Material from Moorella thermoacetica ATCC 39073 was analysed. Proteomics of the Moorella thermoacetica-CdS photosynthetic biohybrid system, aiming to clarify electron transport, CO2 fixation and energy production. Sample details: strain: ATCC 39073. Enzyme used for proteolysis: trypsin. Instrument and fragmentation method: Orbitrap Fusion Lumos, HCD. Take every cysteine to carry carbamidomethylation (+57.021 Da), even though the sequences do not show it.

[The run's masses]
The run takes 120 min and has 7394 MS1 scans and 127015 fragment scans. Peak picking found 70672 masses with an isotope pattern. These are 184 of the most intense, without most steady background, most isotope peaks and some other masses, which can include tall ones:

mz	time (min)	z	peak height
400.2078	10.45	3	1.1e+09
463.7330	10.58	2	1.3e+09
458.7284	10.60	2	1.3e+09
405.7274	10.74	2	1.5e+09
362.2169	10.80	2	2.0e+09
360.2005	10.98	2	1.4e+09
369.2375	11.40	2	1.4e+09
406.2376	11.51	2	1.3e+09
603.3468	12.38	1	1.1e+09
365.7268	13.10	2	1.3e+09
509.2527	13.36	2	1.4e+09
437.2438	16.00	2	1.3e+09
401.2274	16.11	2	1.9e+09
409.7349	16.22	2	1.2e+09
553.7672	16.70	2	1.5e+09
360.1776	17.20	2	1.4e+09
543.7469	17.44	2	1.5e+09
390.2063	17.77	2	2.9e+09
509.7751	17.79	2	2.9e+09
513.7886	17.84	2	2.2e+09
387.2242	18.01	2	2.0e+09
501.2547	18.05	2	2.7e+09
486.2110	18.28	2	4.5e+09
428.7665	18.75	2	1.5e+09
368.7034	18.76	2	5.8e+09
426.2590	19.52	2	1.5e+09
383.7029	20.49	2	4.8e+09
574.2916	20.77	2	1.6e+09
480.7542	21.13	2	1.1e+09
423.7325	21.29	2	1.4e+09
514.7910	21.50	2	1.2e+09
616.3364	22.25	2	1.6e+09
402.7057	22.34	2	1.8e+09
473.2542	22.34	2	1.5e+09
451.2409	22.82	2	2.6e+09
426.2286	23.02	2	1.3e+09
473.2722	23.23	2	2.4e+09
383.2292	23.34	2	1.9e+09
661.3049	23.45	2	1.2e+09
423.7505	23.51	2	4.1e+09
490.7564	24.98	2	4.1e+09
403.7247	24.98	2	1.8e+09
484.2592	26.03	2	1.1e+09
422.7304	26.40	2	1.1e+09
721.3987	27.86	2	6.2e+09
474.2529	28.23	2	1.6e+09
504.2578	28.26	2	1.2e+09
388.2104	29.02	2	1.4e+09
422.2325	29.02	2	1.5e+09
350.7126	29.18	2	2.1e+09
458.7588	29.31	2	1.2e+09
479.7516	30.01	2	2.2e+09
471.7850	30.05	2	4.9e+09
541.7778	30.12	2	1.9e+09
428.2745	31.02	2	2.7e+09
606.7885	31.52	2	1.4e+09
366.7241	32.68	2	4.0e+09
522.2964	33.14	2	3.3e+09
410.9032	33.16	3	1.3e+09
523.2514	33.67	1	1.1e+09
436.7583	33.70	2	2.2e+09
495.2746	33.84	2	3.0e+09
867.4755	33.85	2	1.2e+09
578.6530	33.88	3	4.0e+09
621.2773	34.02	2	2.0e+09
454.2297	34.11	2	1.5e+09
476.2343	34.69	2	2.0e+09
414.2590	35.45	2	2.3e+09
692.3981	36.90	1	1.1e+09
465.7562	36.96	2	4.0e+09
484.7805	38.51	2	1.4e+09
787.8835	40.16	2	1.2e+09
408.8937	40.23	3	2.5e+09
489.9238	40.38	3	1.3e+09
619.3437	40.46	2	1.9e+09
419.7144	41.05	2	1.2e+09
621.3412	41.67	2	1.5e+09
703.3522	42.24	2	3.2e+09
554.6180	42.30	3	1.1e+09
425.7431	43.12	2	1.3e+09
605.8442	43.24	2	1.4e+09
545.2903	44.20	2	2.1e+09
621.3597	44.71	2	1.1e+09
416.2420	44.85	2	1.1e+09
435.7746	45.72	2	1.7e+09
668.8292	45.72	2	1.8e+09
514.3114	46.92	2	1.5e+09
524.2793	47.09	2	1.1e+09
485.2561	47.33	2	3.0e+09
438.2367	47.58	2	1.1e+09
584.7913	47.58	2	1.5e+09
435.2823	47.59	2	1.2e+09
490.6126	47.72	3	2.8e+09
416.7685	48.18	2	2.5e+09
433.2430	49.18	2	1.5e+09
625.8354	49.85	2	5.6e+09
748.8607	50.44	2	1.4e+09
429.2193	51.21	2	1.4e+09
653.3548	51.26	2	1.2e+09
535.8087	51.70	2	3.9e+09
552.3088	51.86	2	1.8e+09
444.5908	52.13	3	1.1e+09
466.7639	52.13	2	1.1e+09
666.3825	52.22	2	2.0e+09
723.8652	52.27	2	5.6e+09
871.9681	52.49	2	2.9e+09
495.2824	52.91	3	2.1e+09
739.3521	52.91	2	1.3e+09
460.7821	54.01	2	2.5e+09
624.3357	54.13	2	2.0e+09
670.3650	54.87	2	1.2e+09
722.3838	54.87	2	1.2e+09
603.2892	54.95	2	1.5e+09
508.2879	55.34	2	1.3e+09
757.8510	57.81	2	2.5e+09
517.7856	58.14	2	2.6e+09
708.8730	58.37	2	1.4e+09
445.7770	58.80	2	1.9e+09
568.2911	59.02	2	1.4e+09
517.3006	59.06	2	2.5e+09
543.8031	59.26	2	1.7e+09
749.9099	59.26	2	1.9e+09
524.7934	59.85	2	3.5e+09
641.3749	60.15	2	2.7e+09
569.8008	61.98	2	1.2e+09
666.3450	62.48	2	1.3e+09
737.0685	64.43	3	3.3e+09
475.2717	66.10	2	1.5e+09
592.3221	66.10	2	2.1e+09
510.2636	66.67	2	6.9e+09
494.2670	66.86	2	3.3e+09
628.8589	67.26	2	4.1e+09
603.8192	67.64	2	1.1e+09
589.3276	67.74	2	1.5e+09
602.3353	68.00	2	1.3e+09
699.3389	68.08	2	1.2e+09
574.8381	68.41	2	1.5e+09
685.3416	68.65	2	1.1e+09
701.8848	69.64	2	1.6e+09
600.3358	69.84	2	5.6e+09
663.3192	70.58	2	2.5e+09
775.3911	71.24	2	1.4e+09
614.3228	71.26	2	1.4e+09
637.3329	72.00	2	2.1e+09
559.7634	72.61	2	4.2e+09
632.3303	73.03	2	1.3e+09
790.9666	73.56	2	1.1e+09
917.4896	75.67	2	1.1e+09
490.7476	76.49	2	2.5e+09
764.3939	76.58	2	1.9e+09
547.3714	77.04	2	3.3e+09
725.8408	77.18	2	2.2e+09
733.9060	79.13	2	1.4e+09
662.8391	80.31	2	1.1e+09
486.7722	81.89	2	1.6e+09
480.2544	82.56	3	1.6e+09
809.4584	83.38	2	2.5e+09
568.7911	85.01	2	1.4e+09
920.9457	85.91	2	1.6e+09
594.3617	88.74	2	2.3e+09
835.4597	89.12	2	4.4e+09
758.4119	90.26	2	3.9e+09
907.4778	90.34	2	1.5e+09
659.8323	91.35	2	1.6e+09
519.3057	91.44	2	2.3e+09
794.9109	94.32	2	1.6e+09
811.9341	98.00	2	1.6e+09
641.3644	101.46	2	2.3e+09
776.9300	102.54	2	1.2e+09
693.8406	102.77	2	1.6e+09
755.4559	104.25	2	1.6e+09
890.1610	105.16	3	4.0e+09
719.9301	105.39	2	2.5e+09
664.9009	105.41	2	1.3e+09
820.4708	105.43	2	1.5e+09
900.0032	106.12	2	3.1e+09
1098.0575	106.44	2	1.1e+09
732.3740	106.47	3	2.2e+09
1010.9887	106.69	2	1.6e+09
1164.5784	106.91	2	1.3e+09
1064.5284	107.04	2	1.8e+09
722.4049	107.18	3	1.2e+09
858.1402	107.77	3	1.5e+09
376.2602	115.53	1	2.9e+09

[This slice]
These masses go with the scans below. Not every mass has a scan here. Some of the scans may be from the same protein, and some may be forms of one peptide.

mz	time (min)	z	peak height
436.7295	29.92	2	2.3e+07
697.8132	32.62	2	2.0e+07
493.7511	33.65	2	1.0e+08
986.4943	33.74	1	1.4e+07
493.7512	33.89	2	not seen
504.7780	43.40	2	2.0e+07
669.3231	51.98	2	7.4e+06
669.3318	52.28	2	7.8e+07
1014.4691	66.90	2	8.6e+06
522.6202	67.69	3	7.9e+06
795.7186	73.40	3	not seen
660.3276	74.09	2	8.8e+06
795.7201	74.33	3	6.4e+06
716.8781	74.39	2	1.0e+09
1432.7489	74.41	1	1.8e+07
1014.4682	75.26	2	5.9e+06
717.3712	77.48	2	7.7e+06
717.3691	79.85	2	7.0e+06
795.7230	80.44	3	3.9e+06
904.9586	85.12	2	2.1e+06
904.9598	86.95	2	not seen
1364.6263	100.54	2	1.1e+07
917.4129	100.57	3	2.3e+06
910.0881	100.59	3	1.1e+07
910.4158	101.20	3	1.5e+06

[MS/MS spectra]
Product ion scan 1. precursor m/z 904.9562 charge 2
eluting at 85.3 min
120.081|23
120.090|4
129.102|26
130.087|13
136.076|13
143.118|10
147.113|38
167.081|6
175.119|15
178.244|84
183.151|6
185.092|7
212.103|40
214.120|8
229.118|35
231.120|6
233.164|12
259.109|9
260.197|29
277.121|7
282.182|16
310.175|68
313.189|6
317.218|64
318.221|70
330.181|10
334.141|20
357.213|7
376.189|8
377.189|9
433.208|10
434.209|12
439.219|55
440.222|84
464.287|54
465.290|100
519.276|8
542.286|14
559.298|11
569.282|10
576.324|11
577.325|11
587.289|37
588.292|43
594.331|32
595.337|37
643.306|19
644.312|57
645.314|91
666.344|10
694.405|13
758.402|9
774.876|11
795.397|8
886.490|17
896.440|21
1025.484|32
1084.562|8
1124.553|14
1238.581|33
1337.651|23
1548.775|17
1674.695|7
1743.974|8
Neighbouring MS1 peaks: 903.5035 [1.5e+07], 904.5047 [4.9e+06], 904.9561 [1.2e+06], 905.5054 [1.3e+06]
Interpreted peaks: imm. F (120.081), y1-H2O (129.102), y1-NH3 (130.087), y1 (147.113), a2 (233.164), y3-H2O (357.213), y5 (519.276), y6 (666.344), y14²⁺ (774.876), y7 (795.397), y8 (896.440), y9 (1025.484), y10 (1124.553), y11 (1238.581), y12 (1337.651), y14 (1548.775)
Interpretation: IFPNVNVETEFGSEVK (prob. 0.99)
From: Glutamate synthase (NADPH) GltB2 subunit (Moth_1179, Q2RJ96)

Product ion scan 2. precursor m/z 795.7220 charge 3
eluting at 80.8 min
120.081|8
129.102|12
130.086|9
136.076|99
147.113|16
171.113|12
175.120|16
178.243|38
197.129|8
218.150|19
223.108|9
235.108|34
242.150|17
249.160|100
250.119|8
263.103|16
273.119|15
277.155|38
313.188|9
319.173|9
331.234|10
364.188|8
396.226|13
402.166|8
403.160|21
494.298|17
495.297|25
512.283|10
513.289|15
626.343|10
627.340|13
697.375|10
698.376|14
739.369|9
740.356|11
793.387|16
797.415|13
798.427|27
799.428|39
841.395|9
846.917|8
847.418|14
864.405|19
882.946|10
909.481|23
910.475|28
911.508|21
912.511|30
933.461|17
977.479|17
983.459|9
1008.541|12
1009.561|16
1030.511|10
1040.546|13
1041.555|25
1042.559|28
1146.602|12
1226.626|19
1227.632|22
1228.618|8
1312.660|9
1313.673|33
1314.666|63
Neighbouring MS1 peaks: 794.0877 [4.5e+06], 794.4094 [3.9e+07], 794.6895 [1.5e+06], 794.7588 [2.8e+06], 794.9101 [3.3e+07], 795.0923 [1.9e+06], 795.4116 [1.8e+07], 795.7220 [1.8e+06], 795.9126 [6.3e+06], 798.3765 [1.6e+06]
Interpreted peaks: imm. F (120.081), imm. Y (136.076), y1 (175.120), a2 (235.108), b2 (263.103), int. ISY (364.188), b4-H2O (403.160), y6 (740.356), y16²⁺ (847.418), y17²⁺ (882.946), y8 (910.475), y18²⁺ (933.461), y10 (1146.602)
Interpretation: DFGTVTAGSSNTTHVGISYN(deam)SLR (prob. 0.50); alternatively DFGTVTAGSSN(deam)TTHVGISYNSLR (prob. 0.20)
The site of the modification is ambiguous.
From: Glutamate synthase (NADPH) GltB2 subunit (Moth_1179, Q2RJ96), if the peptide is right

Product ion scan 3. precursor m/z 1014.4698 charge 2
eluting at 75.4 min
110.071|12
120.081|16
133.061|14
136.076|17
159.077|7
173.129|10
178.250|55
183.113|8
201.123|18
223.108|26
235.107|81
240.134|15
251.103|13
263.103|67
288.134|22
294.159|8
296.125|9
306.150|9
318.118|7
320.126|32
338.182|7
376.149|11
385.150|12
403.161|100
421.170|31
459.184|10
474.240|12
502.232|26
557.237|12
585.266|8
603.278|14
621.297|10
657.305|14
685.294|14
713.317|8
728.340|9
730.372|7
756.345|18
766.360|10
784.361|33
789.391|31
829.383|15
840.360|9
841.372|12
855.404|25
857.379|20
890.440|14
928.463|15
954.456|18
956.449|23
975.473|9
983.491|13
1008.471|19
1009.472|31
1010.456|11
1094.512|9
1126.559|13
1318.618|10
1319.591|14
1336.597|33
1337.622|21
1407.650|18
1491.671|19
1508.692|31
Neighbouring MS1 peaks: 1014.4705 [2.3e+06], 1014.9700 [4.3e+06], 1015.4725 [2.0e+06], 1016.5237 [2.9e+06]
Interpreted peaks: imm. H (110.071), imm. F (120.081), y1 (133.061), imm. Y (136.076), int. GT (159.077), int. TV-CO (173.129), int. TV-H2O (183.113), int. TV (201.123), int. SY-CO (223.108), a2 (235.107), int. SY (251.103), b2 (263.103), int. HVG (294.159), y2 (296.125), b3 (320.126), int. THV (338.182), b4-H2O (403.161), b4 (421.170), b5-H2O (502.232), b6-H2O (603.278), b6 (621.297), y7 (789.391), y8 (890.440), y13-H2O (1318.618), y13-NH3 (1319.591), y13 (1336.597), y14 (1407.650), y15-NH3 (1491.671), y15 (1508.692)
Interpretation: DFGTVTAGSSNTTHVGISYN (prob. 0.99)
From: Glutamate synthase (NADPH) GltB2 subunit (Moth_1179, Q2RJ96)

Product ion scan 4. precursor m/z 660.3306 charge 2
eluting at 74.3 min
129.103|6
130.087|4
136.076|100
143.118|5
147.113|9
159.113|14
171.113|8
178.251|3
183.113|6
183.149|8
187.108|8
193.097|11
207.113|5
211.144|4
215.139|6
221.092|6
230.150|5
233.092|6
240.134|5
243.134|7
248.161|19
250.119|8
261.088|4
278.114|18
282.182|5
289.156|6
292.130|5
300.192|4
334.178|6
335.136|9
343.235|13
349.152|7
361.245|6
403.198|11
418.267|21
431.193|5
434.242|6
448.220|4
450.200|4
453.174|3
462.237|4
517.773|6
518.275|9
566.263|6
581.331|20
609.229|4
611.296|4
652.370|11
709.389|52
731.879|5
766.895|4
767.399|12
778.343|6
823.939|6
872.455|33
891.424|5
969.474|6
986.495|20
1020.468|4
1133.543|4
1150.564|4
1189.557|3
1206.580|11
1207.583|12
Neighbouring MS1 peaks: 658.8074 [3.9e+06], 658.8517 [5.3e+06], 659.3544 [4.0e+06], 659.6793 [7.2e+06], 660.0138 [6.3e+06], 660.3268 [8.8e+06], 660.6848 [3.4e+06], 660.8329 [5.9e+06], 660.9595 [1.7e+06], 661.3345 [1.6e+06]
Interpreted peaks: y1-H2O (129.103), y1-NH3 (130.087), imm. Y (136.076), a2 (143.118), y1 (147.113), b2 (171.113), int. GY-CO (193.097), int. LT (215.139), int. GY (221.092), y2-H2O (230.150), y2 (248.161), int. YN-CO (250.119), int. YN (278.114), int. YGA (292.130), b3 (334.178), int. GYN (335.136), y3-H2O (343.235), int. GAYG (349.152), y3 (361.245), y4 (418.267), b4-NH3 (431.193), b4 (448.220), y5 (581.331), y6 (652.370), y7 (709.389), y8 (872.455), y9-NH3 (969.474), y9 (986.495), y11-NH3 (1189.557), y11 (1206.580), y11 M+1 (1207.583)
Interpretation: LGYNYGAYGLTK (prob. 0.90)
From: Glutamate synthase (NADPH) GltB2 subunit (Moth_1179, Q2RJ96)

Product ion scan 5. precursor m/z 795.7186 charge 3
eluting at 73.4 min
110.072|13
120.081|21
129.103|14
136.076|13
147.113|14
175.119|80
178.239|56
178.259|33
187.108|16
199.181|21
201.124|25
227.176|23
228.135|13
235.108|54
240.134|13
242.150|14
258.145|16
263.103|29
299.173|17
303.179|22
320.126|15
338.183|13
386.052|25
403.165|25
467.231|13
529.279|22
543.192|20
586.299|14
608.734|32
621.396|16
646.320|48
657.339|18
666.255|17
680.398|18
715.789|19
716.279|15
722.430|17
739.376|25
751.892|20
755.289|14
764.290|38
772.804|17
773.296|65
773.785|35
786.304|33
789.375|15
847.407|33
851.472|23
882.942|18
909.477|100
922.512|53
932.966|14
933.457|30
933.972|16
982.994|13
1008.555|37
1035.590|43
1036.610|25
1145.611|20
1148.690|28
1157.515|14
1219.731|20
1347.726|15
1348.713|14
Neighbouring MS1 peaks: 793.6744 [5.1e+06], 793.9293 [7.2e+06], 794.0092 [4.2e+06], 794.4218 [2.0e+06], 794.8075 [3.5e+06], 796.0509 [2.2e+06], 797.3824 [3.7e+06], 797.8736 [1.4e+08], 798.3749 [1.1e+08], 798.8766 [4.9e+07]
Interpreted peaks: imm. H (110.072), imm. F (120.081), imm. Y (136.076), y1 (175.119), a2 (235.108), int. GTV-H2O (240.134), int. GTV (258.145), b2 (263.103), b3 (320.126), int. THV (338.183), b4-H2O (403.165), y6 (739.376), y16²⁺ (847.407), y17²⁺ (882.942), y8 (909.477), y18²⁺ (933.457), y19²⁺ (982.994), y9 (1008.555), y10 (1145.611), y12 (1347.726)
Interpretation: DFGTVTAGSSN(deam)TTHVGISYNSLR (prob. 0.90)
From: Glutamate synthase (NADPH) GltB2 subunit (Moth_1179, Q2RJ96)

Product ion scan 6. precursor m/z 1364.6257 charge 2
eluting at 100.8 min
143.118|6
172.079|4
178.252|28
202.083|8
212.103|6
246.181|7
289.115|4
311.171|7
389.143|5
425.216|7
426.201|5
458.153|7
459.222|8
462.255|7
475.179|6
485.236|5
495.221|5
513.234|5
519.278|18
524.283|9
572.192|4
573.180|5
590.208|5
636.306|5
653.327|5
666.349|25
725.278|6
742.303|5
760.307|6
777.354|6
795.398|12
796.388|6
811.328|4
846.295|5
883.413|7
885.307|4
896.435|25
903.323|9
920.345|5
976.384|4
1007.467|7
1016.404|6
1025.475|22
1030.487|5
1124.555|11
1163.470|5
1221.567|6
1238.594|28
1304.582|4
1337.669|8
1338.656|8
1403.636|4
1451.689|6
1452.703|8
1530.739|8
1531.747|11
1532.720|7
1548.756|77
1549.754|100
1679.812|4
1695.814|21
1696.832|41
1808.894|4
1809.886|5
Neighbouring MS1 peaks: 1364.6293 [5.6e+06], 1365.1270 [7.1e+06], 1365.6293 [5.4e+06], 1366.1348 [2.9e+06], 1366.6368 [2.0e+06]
Against scan 1, the neutral mass is about 919.34 Da heavier. Recurring here: scan 1's y6, y7, y8, y9, y10, y11, y12 and y14.
Interpreted peaks: a2 (143.118), int. SN (202.083), int. PN (212.103), y2 (246.181), int. SNS (289.115), int. PNV (311.171), int. PNVN (425.216), b5 (459.222), y4 (462.255), b6-NH3 (513.234), y5 (519.278), int. PNVNV (524.283), int. PNVNVE (653.327), y6 (666.349), b8-H2O (742.303), b8 (760.307), y7 (795.398), y8 (896.435), b9-NH3 (903.323), b9 (920.345), y9-H2O (1007.467), b10-NH3 (1016.404), y9 (1025.475), y10 (1124.555), b11-NH3 (1163.470), y11-NH3 (1221.567), y11 (1238.594), y12 (1337.669), y13 (1451.689), y13 M+1 (1452.703), y14-H2O (1530.739), y14-NH3 (1531.747), y14 (1548.756), y14 M+1 (1549.754), y15 (1695.814), y16 (1808.894), y16 M+1 (1809.886)
Interpretation: GLSNSADDCIFPNVNVETEFGSEVK (prob. 0.99)
From: Glutamate synthase (NADPH) GltB2 subunit (Moth_1179, Q2RJ96)

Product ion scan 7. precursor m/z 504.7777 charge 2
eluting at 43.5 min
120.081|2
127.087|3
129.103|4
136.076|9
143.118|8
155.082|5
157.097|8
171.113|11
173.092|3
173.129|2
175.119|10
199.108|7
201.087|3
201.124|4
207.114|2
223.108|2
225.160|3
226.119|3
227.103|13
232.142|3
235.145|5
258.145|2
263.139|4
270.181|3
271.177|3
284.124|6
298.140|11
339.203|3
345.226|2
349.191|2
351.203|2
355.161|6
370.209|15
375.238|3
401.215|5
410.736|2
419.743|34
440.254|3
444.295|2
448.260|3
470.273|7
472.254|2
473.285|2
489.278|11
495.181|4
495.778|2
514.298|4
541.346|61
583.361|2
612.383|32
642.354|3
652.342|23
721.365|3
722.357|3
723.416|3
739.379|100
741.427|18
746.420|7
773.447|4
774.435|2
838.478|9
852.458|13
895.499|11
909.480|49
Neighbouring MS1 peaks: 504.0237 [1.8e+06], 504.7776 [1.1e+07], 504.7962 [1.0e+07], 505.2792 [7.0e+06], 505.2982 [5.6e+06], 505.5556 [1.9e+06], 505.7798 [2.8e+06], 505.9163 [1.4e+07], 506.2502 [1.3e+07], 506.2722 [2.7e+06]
Compared with scan 5, this peptide measures about 1376.59 Da lighter. Recurring here: that scan's y1, y6 and y8.
Interpreted peaks: a2 (129.103), imm. Y (136.076), int. GI-CO (143.118), b2 (157.097), int. GI (171.113), int. IS-CO (173.129), y1 (175.119), int. IS (201.124), int. GIS (258.145), b3 (270.181), y2-NH3 (271.177), b4-H2O (339.203), y3 (375.238), y4-NH3 (472.254), y4 (489.278), precursor-H2O²⁺ (495.778), y5 (652.342), y6 (739.379), y7 (852.458), y8 (909.480)
Interpretation: VGISYNSLR (prob. 0.99)
From: Glutamate synthase (NADPH) GltB2 subunit (Moth_1179, Q2RJ96)

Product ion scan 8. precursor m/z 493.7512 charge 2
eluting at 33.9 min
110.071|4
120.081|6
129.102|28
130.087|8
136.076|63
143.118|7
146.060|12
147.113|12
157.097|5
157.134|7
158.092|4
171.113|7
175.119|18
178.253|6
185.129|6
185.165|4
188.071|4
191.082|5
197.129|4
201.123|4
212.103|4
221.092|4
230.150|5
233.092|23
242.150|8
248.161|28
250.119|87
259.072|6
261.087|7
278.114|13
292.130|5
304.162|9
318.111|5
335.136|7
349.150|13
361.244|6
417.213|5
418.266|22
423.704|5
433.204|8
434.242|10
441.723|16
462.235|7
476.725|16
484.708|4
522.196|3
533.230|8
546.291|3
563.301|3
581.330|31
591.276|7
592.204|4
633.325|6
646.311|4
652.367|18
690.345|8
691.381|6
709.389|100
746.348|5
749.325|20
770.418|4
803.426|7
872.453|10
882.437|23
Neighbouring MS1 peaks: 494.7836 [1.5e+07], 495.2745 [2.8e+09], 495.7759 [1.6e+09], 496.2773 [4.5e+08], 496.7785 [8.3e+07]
Compared with scan 4, this peptide measures about 333.16 Da lighter. The peaks in common include scan 4's y1, y2, y3, y4, y5, y6, y7 and y8.
Interpreted peaks: y1-H2O (129.102), y1-NH3 (130.087), imm. Y (136.076), int. GL-CO (143.118), y1 (147.113), int. GL (171.113), y4-NH3²⁺ (201.123), int. YG (221.092), y2-H2O (230.150), y2 (248.161), a2 (250.119), b2-NH3 (261.087), b2 (278.114), int. YGA (292.130), b3-NH3 (318.111), b3 (335.136), int. GAYG (349.150), y3 (361.244), y4 (418.266), y5 (581.330), y6 (652.367), y7-H2O (691.381), y7 (709.389), y8 (872.453)
Interpretation: NYGAYGLTK (prob. 0.99)
From: Glutamate synthase (NADPH) GltB2 subunit (Moth_1179, Q2RJ96)

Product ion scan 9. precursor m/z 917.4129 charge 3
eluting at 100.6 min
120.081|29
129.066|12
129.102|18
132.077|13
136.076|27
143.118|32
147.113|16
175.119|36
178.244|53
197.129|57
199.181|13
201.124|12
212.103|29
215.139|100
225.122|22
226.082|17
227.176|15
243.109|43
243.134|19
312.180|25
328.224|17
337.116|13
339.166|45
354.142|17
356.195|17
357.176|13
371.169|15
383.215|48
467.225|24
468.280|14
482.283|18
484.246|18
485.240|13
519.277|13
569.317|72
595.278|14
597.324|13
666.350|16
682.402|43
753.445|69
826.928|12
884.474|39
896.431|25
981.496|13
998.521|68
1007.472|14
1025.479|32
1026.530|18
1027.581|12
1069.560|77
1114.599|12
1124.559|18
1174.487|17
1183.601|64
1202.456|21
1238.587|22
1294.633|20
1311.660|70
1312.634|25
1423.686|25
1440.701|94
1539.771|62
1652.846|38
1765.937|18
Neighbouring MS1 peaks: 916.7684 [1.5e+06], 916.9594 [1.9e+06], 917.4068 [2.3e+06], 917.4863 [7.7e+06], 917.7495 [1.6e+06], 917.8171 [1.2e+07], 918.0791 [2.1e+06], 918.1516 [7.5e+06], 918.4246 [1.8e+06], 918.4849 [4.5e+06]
Interpreted peaks: imm. F (120.081), y1-H2O (129.102), a2 (143.118), y1 (147.113), y5 (519.277), y6 (666.350), y8 (896.431), y9-H2O (1007.472), y9 (1025.479), y10 (1124.559), a11 (1174.487), b11 (1202.456), y11 (1238.587)
Interpretation: GLSNSADDCIFPNVNVETEFGSEVK plus a sodium ion in place of a proton (+21.982 Da), site not determined (prob. 0.40)
From: Glutamate synthase (NADPH) GltB2 subunit (Moth_1179, Q2RJ96), if the peptide is right

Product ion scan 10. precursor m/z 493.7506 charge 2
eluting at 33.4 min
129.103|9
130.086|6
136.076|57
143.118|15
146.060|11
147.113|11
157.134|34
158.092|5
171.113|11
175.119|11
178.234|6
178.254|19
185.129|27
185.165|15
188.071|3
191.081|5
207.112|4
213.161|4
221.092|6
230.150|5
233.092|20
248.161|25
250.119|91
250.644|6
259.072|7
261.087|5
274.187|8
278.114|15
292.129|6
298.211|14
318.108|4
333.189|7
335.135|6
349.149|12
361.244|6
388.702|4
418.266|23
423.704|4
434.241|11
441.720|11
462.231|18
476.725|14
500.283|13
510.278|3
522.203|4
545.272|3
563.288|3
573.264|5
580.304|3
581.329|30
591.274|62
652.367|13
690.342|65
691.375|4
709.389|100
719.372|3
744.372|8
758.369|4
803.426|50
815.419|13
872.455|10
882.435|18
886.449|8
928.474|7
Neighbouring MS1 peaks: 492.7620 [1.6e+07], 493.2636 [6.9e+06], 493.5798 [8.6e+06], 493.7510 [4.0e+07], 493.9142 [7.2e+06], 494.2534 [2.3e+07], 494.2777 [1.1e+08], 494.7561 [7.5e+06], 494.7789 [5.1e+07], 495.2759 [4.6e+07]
The same precursor as scan 8 and at about the same time. Shared peaks include scan 8's y1, y2, y3, y4, y5, y6, y7 and y8.
Interpreted peaks: y1-H2O (129.103), y1-NH3 (130.086), imm. Y (136.076), int. GL-CO (143.118), y1 (147.113), int. GL (171.113), int. YG (221.092), y2-H2O (230.150), y2 (248.161), a2 (250.119), b2-NH3 (261.087), b2 (278.114), int. YGA (292.129), b3-NH3 (318.108), b3 (335.135), int. GAYG (349.149), y3 (361.244), y4 (418.266), y5 (581.329), y6 (652.367), y7-H2O (691.375), y7 (709.389), y8 (872.455)
Interpretation: NYGAYGLTK (prob. 0.99)
From: Glutamate synthase (NADPH) GltB2 subunit (Moth_1179, Q2RJ96)

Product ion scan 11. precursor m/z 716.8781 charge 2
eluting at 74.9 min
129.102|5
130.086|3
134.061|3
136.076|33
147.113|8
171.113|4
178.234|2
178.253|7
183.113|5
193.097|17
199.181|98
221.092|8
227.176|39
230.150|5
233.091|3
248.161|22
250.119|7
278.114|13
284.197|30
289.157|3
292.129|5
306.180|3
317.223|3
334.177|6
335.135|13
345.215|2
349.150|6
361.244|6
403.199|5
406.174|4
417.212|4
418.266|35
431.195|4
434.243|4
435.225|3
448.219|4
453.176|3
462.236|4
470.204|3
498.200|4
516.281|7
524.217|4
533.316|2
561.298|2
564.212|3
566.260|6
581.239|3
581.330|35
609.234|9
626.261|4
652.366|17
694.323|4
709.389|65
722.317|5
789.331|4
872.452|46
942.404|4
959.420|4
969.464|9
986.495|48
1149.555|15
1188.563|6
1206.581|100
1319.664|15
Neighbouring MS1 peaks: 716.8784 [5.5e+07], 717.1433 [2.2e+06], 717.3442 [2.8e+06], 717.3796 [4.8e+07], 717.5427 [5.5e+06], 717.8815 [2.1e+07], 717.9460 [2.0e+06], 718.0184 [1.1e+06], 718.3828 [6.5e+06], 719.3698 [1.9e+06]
Compared with scan 4, this peptide measures about 113.10 Da heavier. Shared peaks include that scan's y3, y4, y5, y6, y7, y8, y9 and y11.
Interpreted peaks: y1-H2O (129.102), y1-NH3 (130.086), imm. Y (136.076), y1 (147.113), int. LG (171.113), int. GY-CO (193.097), a2 (199.181), int. GY (221.092), b2 (227.176), y2-H2O (230.150), y2 (248.161), int. YN-CO (250.119), int. YN (278.114), b3 (284.197), int. YGA (292.129), int. LGY (334.177), int. GYN (335.135), int. GAYG (349.150), y3 (361.244), int. NYGA (406.174), y4 (418.266), int. YGLT (435.225), int. LGYN (448.219), int. GYNY (498.200), b5 (561.298), y5 (581.330), y6 (652.366), y7 (709.389), y8 (872.452), y9-NH3 (969.464), y9 (986.495), y10 (1149.555), y11-H2O (1188.563), y11 (1206.581), y12 (1319.664)
Interpretation: ILGYNYGAYGLTK (prob. 0.99)
From: Glutamate synthase (NADPH) GltB2 subunit (Moth_1179, Q2RJ96)

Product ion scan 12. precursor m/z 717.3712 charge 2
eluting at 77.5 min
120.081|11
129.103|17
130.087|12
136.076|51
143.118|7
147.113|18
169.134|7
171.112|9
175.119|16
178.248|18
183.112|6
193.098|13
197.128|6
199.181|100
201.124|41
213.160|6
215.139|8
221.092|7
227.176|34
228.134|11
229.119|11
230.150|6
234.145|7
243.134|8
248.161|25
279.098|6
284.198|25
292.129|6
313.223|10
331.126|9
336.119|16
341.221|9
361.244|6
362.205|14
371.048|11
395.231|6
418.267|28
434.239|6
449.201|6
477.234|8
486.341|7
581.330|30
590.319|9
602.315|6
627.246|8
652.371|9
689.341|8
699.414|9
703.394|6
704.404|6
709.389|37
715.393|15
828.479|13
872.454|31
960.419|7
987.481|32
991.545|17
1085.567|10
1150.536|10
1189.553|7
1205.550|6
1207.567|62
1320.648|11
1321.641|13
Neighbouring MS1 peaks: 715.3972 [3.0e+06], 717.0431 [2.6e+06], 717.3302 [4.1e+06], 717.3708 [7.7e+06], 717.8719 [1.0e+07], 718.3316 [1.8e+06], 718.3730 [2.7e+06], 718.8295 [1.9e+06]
Relative to scan 11, this peptide measures about 0.99 Da heavier. Recurring here: that scan's y1, y2, y3, y4, y5, y6, y7 and y8. Shifted by that mass: scan 11's y9 to 987.481, y10 to 1150.536, y11 to 1207.567, y12 to 1320.648.
Interpreted peaks: y1-H2O (129.103), y1-NH3 (130.087), imm. Y (136.076), int. LG-CO (143.118), y1 (147.113), int. LG (171.112), int. GY-CO (193.098), int. LT-H2O (197.128), a2 (199.181), int. LT (215.139), int. GY (221.092), b2 (227.176), y2-H2O (230.150), y2 (248.161), int. YN(deam) (279.098), b3 (284.198), int. YGA (292.129), int. GYN(deam) (336.119), y3 (361.244), y4 (418.267), int. LGYN(deam) (449.201), y5 (581.330), y6 (652.371), y7 (709.389), y8 (872.454), y9 (987.481), y10 (1150.536), y11-H2O (1189.553), y11 (1207.567), y12 (1320.648), y12 M+1 (1321.641)
Interpretation: ILGYN(deam)YGAYGLTK (prob. 0.99)
From: Glutamate synthase (NADPH) GltB2 subunit (Moth_1179, Q2RJ96)

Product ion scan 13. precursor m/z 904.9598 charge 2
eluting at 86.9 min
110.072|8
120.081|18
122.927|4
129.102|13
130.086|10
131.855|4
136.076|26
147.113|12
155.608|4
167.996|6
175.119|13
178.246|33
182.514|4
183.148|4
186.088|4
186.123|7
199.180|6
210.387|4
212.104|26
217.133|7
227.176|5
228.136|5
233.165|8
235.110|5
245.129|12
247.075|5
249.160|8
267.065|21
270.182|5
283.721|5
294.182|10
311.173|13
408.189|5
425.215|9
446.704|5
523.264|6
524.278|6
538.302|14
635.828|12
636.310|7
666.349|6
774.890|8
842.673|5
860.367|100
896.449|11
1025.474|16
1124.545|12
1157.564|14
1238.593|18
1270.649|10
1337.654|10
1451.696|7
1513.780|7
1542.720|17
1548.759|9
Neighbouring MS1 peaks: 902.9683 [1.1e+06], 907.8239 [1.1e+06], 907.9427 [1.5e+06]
Same precursor as scan 1, but 2 min later. Shared peaks include that scan's y6, y8, y9, y10, y11, y12, y14 and y14²⁺.
Interpreted peaks: imm. F (120.081), y1-H2O (129.102), y1-NH3 (130.086), y1 (147.113), a2 (233.165), int. PNV (311.173), int. PNVN (425.215), y6 (666.349), y14²⁺ (774.890), y8 (896.449), y9 (1025.474), y10 (1124.545), y11 (1238.593), y12 (1337.654), y13 (1451.696), y14 (1548.759)
Interpretation: IFPNVNVETEFGSEVK (prob. 0.99)
From: Glutamate synthase (NADPH) GltB2 subunit (Moth_1179, Q2RJ96)

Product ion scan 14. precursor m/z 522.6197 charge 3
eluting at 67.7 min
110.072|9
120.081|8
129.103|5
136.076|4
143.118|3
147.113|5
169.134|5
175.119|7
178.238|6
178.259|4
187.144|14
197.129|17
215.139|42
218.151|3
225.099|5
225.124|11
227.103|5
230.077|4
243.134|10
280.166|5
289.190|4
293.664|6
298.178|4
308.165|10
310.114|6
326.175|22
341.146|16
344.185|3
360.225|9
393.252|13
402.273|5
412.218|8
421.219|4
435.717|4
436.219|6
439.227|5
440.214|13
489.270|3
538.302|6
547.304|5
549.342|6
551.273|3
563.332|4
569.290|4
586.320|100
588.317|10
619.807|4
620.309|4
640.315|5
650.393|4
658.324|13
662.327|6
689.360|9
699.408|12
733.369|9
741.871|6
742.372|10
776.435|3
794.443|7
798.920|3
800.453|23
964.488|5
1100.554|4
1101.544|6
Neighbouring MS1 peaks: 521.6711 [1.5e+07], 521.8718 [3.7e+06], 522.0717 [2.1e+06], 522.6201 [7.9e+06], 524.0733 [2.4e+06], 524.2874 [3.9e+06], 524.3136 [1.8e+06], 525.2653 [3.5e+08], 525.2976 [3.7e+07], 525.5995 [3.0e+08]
Interpreted peaks: imm. F (120.081), y1-H2O (129.103), y1 (147.113), y2 (218.151), y3 (289.190), y4 (402.273), y5 (549.342), b7-H2O (640.315), y6 (650.393), b7 (658.324), y8-H2O (776.435), y8 (794.443)
Interpretation: APIM(ox)TGALGSTFIAAK isolated at M+1 (prob. 0.90)
From: Glutamate synthase (NADPH) GltB2 subunit (Moth_1179, Q2RJ96)

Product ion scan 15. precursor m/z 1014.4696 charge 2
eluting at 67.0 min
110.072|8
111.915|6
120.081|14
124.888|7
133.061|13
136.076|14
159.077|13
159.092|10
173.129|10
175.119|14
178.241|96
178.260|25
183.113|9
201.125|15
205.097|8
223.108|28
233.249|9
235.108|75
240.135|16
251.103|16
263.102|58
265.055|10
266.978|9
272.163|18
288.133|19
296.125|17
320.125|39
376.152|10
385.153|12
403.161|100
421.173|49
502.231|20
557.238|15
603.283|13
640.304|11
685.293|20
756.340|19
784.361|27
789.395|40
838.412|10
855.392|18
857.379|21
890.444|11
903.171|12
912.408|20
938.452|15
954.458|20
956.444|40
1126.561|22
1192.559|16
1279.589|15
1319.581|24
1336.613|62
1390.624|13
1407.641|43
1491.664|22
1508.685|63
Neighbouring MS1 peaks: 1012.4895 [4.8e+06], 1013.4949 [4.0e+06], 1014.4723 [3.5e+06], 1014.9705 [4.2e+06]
Same precursor as scan 3, but 8 min earlier. Recurring here: scan 3's b4, y1, y2, y7, y8, y13, y14 and y15.
Interpreted peaks: imm. H (110.072), imm. F (120.081), y1 (133.061), imm. Y (136.076), int. GT (159.077), int. TV-CO (173.129), int. TV-H2O (183.113), int. TV (201.125), int. FG (205.097), int. SY-CO (223.108), a2 (235.108), int. SY (251.103), b2 (263.102), int. VTA (272.163), y2 (296.125), b3 (320.125), b4-H2O (403.161), b4 (421.173), b5-H2O (502.231), b6-H2O (603.283), y12²⁺ (640.304), y7 (789.395), y8 (890.444), y11 (1192.559), y12 (1279.589), y13-NH3 (1319.581), y13 (1336.613), y14-NH3 (1390.624), y14 (1407.641), y15-NH3 (1491.664), y15 (1508.685)
Interpretation: DFGTVTAGSSNTTHVGISYN (prob. 0.99)
From: Glutamate synthase (NADPH) GltB2 subunit (Moth_1179, Q2RJ96)

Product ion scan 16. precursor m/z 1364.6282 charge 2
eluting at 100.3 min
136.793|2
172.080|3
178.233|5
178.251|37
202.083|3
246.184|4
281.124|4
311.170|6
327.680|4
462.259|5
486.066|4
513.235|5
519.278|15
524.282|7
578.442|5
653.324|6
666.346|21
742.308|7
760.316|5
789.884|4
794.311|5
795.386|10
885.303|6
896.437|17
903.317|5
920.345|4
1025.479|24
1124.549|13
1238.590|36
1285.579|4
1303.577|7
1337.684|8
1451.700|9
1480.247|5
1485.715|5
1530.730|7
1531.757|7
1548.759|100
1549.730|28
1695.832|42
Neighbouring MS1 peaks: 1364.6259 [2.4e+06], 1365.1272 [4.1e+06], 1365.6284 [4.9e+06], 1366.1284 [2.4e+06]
The same precursor as scan 6. Shared peaks include scan 6's y7, y8, y9, y10, y11, y13, y14 and y15.
Interpreted peaks: int. SN (202.083), y2 (246.184), int. PNV (311.170), y4 (462.259), b6-NH3 (513.235), y5 (519.278), int. PNVNV (524.282), int. PNVNVE (653.324), y6 (666.346), b8-H2O (742.308), b8 (760.316), y7 (795.386), y8 (896.437), b9-NH3 (903.317), b9 (920.345), y9 (1025.479), y10 (1124.549), y11 (1238.590), y13 (1451.700), y14-H2O (1530.730), y14 (1548.759), y15 (1695.832)
Interpretation: GLSNSADDCIFPNVNVETEFGSEVK (prob. 0.99)
From: Glutamate synthase (NADPH) GltB2 subunit (Moth_1179, Q2RJ96)

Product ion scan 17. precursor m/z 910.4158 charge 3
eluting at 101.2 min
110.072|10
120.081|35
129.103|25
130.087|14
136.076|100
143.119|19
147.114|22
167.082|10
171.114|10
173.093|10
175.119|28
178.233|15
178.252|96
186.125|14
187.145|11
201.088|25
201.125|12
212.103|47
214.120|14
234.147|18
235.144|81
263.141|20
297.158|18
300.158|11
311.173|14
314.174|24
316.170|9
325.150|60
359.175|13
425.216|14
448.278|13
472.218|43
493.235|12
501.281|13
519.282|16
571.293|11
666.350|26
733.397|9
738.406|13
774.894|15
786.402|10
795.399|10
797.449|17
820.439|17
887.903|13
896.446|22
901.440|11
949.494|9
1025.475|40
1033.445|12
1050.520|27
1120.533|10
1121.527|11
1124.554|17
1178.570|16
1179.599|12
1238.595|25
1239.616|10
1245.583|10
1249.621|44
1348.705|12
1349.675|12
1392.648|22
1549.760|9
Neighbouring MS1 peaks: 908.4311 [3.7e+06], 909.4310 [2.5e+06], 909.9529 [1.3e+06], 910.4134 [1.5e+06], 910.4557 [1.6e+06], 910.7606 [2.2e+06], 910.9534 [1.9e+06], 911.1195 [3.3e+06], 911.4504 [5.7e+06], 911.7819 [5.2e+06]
Interpreted peaks: imm. F (120.081), y1-H2O (129.103), y1-NH3 (130.087), a2 (143.119), y1 (147.114), b2 (171.114), y5 (519.282), y6 (666.350), y7 (795.399), y8 (896.446), y9 (1025.475), b10 (1033.445), y10 (1124.554), y11 (1238.595), y14 (1549.760)
Interpretation: GLSNSADDCIFPN(deam)VNVETEFGSEVK (prob. 0.50); alternatively GLSNSADDCIFPNVNVETEFGSEVK isolated at M+1 (prob. 0.30); alternatively GLSN(deam)SADDCIFPNVNVETEFGSEVK (prob. 0.10)
A deamidated peptide is hard to tell from a heavier isotope of the unmodified one.
From: Glutamate synthase (NADPH) GltB2 subunit (Moth_1179, Q2RJ96)

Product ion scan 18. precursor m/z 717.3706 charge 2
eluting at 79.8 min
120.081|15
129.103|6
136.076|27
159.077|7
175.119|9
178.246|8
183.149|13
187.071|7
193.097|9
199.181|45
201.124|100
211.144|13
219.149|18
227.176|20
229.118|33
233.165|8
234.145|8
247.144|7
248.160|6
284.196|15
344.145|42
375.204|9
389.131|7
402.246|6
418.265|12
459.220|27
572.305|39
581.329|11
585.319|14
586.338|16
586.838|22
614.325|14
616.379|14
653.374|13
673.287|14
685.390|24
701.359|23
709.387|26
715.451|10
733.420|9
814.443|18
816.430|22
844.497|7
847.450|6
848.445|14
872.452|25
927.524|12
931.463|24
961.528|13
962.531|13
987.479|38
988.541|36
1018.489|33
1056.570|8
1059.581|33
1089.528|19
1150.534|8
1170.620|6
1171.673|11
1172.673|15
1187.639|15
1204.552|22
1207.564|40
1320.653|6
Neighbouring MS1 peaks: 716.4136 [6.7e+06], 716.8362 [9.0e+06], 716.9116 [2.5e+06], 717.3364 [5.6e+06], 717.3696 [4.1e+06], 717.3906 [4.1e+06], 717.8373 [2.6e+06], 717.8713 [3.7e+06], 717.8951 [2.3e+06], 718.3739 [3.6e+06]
The same precursor as scan 12, but 2 min later. The peaks in common include scan 12's y4, y5, y7, y8, y9, y10, y11 and y12.
Interpreted peaks: y1-H2O (129.103), imm. Y (136.076), a2 (199.181), b2 (227.176), y2 (248.160), b3 (284.196), y4 (418.265), y5 (581.329), y7 (709.387), y8 (872.452), y9 (987.479), y10 (1150.534), y11 (1207.564), y12 (1320.653)
Interpretation: ILGYN(deam)YGAYGLTK (prob. 0.99)
From: Glutamate synthase (NADPH) GltB2 subunit (Moth_1179, Q2RJ96)

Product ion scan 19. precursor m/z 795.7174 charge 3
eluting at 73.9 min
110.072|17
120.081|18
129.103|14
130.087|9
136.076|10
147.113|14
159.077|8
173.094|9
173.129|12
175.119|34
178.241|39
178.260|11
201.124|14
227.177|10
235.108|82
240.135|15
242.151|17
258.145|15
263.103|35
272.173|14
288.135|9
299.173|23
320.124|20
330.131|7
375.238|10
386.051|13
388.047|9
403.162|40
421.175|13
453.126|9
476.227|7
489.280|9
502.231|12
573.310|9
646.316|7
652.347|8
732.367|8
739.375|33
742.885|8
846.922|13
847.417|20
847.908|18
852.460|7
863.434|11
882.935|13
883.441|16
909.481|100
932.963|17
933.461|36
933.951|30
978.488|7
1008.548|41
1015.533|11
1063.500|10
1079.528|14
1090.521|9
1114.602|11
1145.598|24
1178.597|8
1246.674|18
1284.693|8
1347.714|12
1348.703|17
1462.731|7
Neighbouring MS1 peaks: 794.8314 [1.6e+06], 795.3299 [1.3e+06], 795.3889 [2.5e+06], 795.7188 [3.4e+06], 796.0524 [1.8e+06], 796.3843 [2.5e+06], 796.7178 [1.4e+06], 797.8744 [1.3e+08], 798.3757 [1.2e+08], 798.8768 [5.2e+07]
Same precursor as scan 5. The peaks in common include that scan's y6, y8, y9, y10, y12, y16²⁺, y17²⁺ and y18²⁺.
Interpreted peaks: imm. H (110.072), imm. F (120.081), imm. Y (136.076), int. GT (159.077), int. TA (173.094), int. TV-CO (173.129), y1 (175.119), int. TV (201.124), a2 (235.108), int. GTV-H2O (240.135), int. GTV (258.145), b2 (263.103), b3 (320.124), y3 (375.238), b4-H2O (403.162), b4 (421.175), y4 (489.280), b5-H2O (502.231), y10²⁺ (573.310), y5 (652.347), y6 (739.375), y16²⁺ (847.417), y7 (852.460), y17²⁺ (882.935), y17²⁺ M+1 (883.441), y8 (909.481), y18²⁺ (933.461), y9 (1008.548), y10 (1145.598), y11 (1246.674), y12 (1347.714), y13 (1462.731)
Interpretation: DFGTVTAGSSN(deam)TTHVGISYNSLR (prob. 0.95)
From: Glutamate synthase (NADPH) GltB2 subunit (Moth_1179, Q2RJ96)

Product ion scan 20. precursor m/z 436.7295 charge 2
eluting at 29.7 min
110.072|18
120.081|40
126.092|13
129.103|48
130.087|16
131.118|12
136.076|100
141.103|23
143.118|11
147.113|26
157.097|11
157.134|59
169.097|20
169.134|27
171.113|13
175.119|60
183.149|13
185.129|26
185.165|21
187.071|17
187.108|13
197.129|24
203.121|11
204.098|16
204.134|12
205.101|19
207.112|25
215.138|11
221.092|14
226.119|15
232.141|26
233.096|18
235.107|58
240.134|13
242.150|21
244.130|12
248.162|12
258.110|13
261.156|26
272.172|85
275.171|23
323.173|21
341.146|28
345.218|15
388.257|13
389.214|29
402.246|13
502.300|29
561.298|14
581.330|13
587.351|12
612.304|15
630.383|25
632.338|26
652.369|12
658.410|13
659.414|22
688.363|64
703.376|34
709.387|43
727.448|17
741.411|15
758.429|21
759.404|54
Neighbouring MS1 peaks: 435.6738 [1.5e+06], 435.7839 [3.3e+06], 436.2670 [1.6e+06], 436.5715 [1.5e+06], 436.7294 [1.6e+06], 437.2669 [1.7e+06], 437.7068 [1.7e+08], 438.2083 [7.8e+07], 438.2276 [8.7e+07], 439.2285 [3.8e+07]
Compared with scan 10, the neutral mass is about 114.04 Da lighter. Shared peaks include scan 10's y1, y2, y5, y6 and y7. Moved by the same mass: scan 10's b3 to 221.092 (b2 here).
Interpreted peaks: y1-H2O (129.103), y1-NH3 (130.087), imm. Y (136.076), y1 (147.113), b2 (221.092), y2 (248.162), y5 (581.330), y6 (652.369), y7 (709.387)
Interpretation: YGAYGLTK (prob. 0.80)
From: Glutamate synthase (NADPH) GltB2 subunit (Moth_1179, Q2RJ96), if the peptide is right

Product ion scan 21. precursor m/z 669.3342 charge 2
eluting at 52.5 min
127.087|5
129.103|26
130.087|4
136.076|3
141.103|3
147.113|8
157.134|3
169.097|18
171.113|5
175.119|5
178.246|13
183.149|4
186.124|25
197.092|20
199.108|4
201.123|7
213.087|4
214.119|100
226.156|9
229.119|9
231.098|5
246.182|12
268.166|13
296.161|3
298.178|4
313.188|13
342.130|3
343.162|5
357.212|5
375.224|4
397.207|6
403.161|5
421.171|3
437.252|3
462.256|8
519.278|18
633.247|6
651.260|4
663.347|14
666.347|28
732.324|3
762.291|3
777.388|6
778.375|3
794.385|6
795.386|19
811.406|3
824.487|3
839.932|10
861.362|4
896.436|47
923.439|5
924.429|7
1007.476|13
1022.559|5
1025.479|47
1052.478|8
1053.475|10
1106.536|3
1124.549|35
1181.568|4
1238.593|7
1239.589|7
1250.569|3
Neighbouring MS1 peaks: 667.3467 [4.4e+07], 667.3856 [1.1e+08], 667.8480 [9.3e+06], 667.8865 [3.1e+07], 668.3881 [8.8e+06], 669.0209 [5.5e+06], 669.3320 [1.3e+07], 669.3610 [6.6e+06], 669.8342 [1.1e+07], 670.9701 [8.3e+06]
Compared with scan 1, the neutral mass is about 471.24 Da lighter. Shared peaks include scan 1's y1, y5, y6, y7, y8, y9, y10 and y11.
Interpreted peaks: y1-H2O (129.103), y1-NH3 (130.087), y1 (147.113), a2 (186.124), b2-NH3 (197.092), int. VE-CO (201.123), int. ET-H2O (213.087), b2 (214.119), int. VE (229.119), int. ET (231.098), y2 (246.182), b3-NH3 (296.161), b3 (313.188), int. NVE (343.162), y3-H2O (357.212), y3 (375.224), int. EFGS (421.171), y4 (462.256), y5 (519.278), y6 (666.347), y7 (795.386), y8 (896.436), y9-H2O (1007.476), y9 (1025.479), y10-H2O (1106.536), y10 (1124.549), y11 (1238.593), y11 M+1 (1239.589)
Interpretation: VNVETEFGSEVK (prob. 0.99)
From: Glutamate synthase (NADPH) GltB2 subunit (Moth_1179, Q2RJ96)

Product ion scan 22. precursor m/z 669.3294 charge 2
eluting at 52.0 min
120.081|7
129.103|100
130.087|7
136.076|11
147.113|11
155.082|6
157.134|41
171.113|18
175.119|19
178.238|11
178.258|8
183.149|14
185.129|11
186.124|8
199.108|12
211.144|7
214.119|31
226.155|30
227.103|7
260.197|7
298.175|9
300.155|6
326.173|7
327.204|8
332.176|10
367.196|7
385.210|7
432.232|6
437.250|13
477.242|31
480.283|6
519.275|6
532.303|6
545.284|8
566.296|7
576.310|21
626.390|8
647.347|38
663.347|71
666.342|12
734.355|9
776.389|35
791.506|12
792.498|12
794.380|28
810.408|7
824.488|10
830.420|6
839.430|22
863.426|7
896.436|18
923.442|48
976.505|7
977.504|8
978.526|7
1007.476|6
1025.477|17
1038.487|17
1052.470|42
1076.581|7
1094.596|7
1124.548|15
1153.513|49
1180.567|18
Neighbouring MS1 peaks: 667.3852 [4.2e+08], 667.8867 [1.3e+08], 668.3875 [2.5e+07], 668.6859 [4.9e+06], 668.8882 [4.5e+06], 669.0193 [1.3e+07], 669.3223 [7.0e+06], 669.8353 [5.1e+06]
Same precursor as scan 21 and at about the same time. The peaks in common include that scan's b2, y1, y5, y6, y8, y9 and y10.
Interpreted peaks: imm. F (120.081), y1-H2O (129.103), y1-NH3 (130.087), y1 (147.113), a2 (186.124), b2 (214.119), y5 (519.275), y6 (666.342), y8 (896.436), y9-H2O (1007.476), y9 (1025.477), y10 (1124.548)
Interpretation: VNVETEFGSEVK (prob. 0.90)
From: Glutamate synthase (NADPH) GltB2 subunit (Moth_1179, Q2RJ96)

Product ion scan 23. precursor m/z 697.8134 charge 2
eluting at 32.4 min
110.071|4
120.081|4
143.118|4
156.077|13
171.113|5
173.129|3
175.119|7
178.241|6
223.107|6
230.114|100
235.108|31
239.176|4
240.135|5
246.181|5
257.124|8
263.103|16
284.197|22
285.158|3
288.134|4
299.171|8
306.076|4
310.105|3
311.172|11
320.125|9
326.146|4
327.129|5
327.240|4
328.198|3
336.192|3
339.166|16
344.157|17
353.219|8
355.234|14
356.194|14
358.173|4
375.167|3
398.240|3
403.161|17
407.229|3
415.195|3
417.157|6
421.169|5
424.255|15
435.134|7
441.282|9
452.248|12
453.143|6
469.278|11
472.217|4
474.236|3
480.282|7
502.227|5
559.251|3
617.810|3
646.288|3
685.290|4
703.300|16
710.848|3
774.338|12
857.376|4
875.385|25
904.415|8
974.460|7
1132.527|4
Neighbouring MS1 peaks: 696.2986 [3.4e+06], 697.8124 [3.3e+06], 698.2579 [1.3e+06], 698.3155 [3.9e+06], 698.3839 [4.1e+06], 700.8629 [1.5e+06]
Against scan 15, this peptide measures about 633.31 Da lighter. Shared peaks include scan 15's b2, b3 and b4. Shifted by that mass: scan 15's y7 to 156.077 (y1 here), y11 to 559.251 (y5 here), y12 to 646.288 (y6 here), y13 to 703.300 (y7 here), y14 to 774.338 (y8 here).
Interpreted peaks: imm. H (110.071), imm. F (120.081), y1 (156.077), int. TAG (230.114), a2 (235.108), y2 (257.124), b2 (263.103), b3 (320.125), y3 (358.173), b4-H2O (403.161), b4 (421.169), y4 (472.217), b5-H2O (502.227), y5 (559.251), y6 (646.288), y7-H2O (685.290), y7 (703.300), y8 (774.338), y9-H2O (857.376), y9 (875.385), y10 (974.460), y12 (1132.527)
Interpretation: DFGTVTAGSSNTTH (prob. 0.99)
From: Glutamate synthase (NADPH) GltB2 subunit (Moth_1179, Q2RJ96)

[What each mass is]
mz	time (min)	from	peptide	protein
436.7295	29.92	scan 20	YGAYGLTK (uncertain)	Glutamate synthase (NADPH) GltB2 subunit (Q2RJ96), if the peptide is right
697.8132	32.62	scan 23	DFGTVTAGSSNTTH	Glutamate synthase (NADPH) GltB2 subunit (Q2RJ96)
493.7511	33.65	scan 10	NYGAYGLTK	Glutamate synthase (NADPH) GltB2 subunit (Q2RJ96)
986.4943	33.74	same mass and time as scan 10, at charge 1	NYGAYGLTK	Glutamate synthase (NADPH) GltB2 subunit (Q2RJ96)
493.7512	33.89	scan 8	NYGAYGLTK	Glutamate synthase (NADPH) GltB2 subunit (Q2RJ96)
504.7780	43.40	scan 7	VGISYNSLR	Glutamate synthase (NADPH) GltB2 subunit (Q2RJ96)
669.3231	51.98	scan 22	VNVETEFGSEVK	Glutamate synthase (NADPH) GltB2 subunit (Q2RJ96)
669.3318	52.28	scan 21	VNVETEFGSEVK	Glutamate synthase (NADPH) GltB2 subunit (Q2RJ96)
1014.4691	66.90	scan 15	DFGTVTAGSSNTTHVGISYN	Glutamate synthase (NADPH) GltB2 subunit (Q2RJ96)
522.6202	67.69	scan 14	APIM(ox)TGALGSTFIAAK isolated at M+1	Glutamate synthase (NADPH) GltB2 subunit (Q2RJ96)
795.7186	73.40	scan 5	DFGTVTAGSSN(deam)TTHVGISYNSLR	Glutamate synthase (NADPH) GltB2 subunit (Q2RJ96)
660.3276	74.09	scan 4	LGYNYGAYGLTK	Glutamate synthase (NADPH) GltB2 subunit (Q2RJ96)
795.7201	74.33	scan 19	DFGTVTAGSSN(deam)TTHVGISYNSLR	Glutamate synthase (NADPH) GltB2 subunit (Q2RJ96)
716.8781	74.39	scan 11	ILGYNYGAYGLTK	Glutamate synthase (NADPH) GltB2 subunit (Q2RJ96)
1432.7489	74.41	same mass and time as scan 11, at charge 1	ILGYNYGAYGLTK	Glutamate synthase (NADPH) GltB2 subunit (Q2RJ96)
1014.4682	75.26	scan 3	DFGTVTAGSSNTTHVGISYN	Glutamate synthase (NADPH) GltB2 subunit (Q2RJ96)
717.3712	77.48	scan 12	ILGYN(deam)YGAYGLTK	Glutamate synthase (NADPH) GltB2 subunit (Q2RJ96)
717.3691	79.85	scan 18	ILGYN(deam)YGAYGLTK	Glutamate synthase (NADPH) GltB2 subunit (Q2RJ96)
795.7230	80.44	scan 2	DFGTVTAGSSNTTHVGISYN(deam)SLR (only a guess)	Glutamate synthase (NADPH) GltB2 subunit (Q2RJ96), if the peptide is right
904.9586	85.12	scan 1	IFPNVNVETEFGSEVK	Glutamate synthase (NADPH) GltB2 subunit (Q2RJ96)
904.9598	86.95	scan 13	IFPNVNVETEFGSEVK	Glutamate synthase (NADPH) GltB2 subunit (Q2RJ96)
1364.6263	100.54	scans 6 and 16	GLSNSADDCIFPNVNVETEFGSEVK	Glutamate synthase (NADPH) GltB2 subunit (Q2RJ96)
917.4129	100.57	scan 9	GLSNSADDCIFPNVNVETEFGSEVK with a sodium ion in place of a proton (+21.982 Da); the site is not settled (only a guess)	Glutamate synthase (NADPH) GltB2 subunit (Q2RJ96), if the peptide is right
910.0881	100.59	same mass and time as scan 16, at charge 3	GLSNSADDCIFPNVNVETEFGSEVK	Glutamate synthase (NADPH) GltB2 subunit (Q2RJ96)
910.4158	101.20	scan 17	GLSNSADDCIFPN(deam)VNVETEFGSEVK (uncertain)	Glutamate synthase (NADPH) GltB2 subunit (Q2RJ96)

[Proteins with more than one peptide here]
- Scans 1, 3, 4, 5, 6, 7, 8, 10, 11, 12, 13, 14, 15, 16, 17, 18, 19, 21, 22 and 23: 11 peptides of Glutamate synthase (NADPH) GltB2 subunit (Moth_1179, Q2RJ96). These scans cover residues 53-113 and 118-133 of its 546 residues. Scans 2, 9 and 20 may belong here too.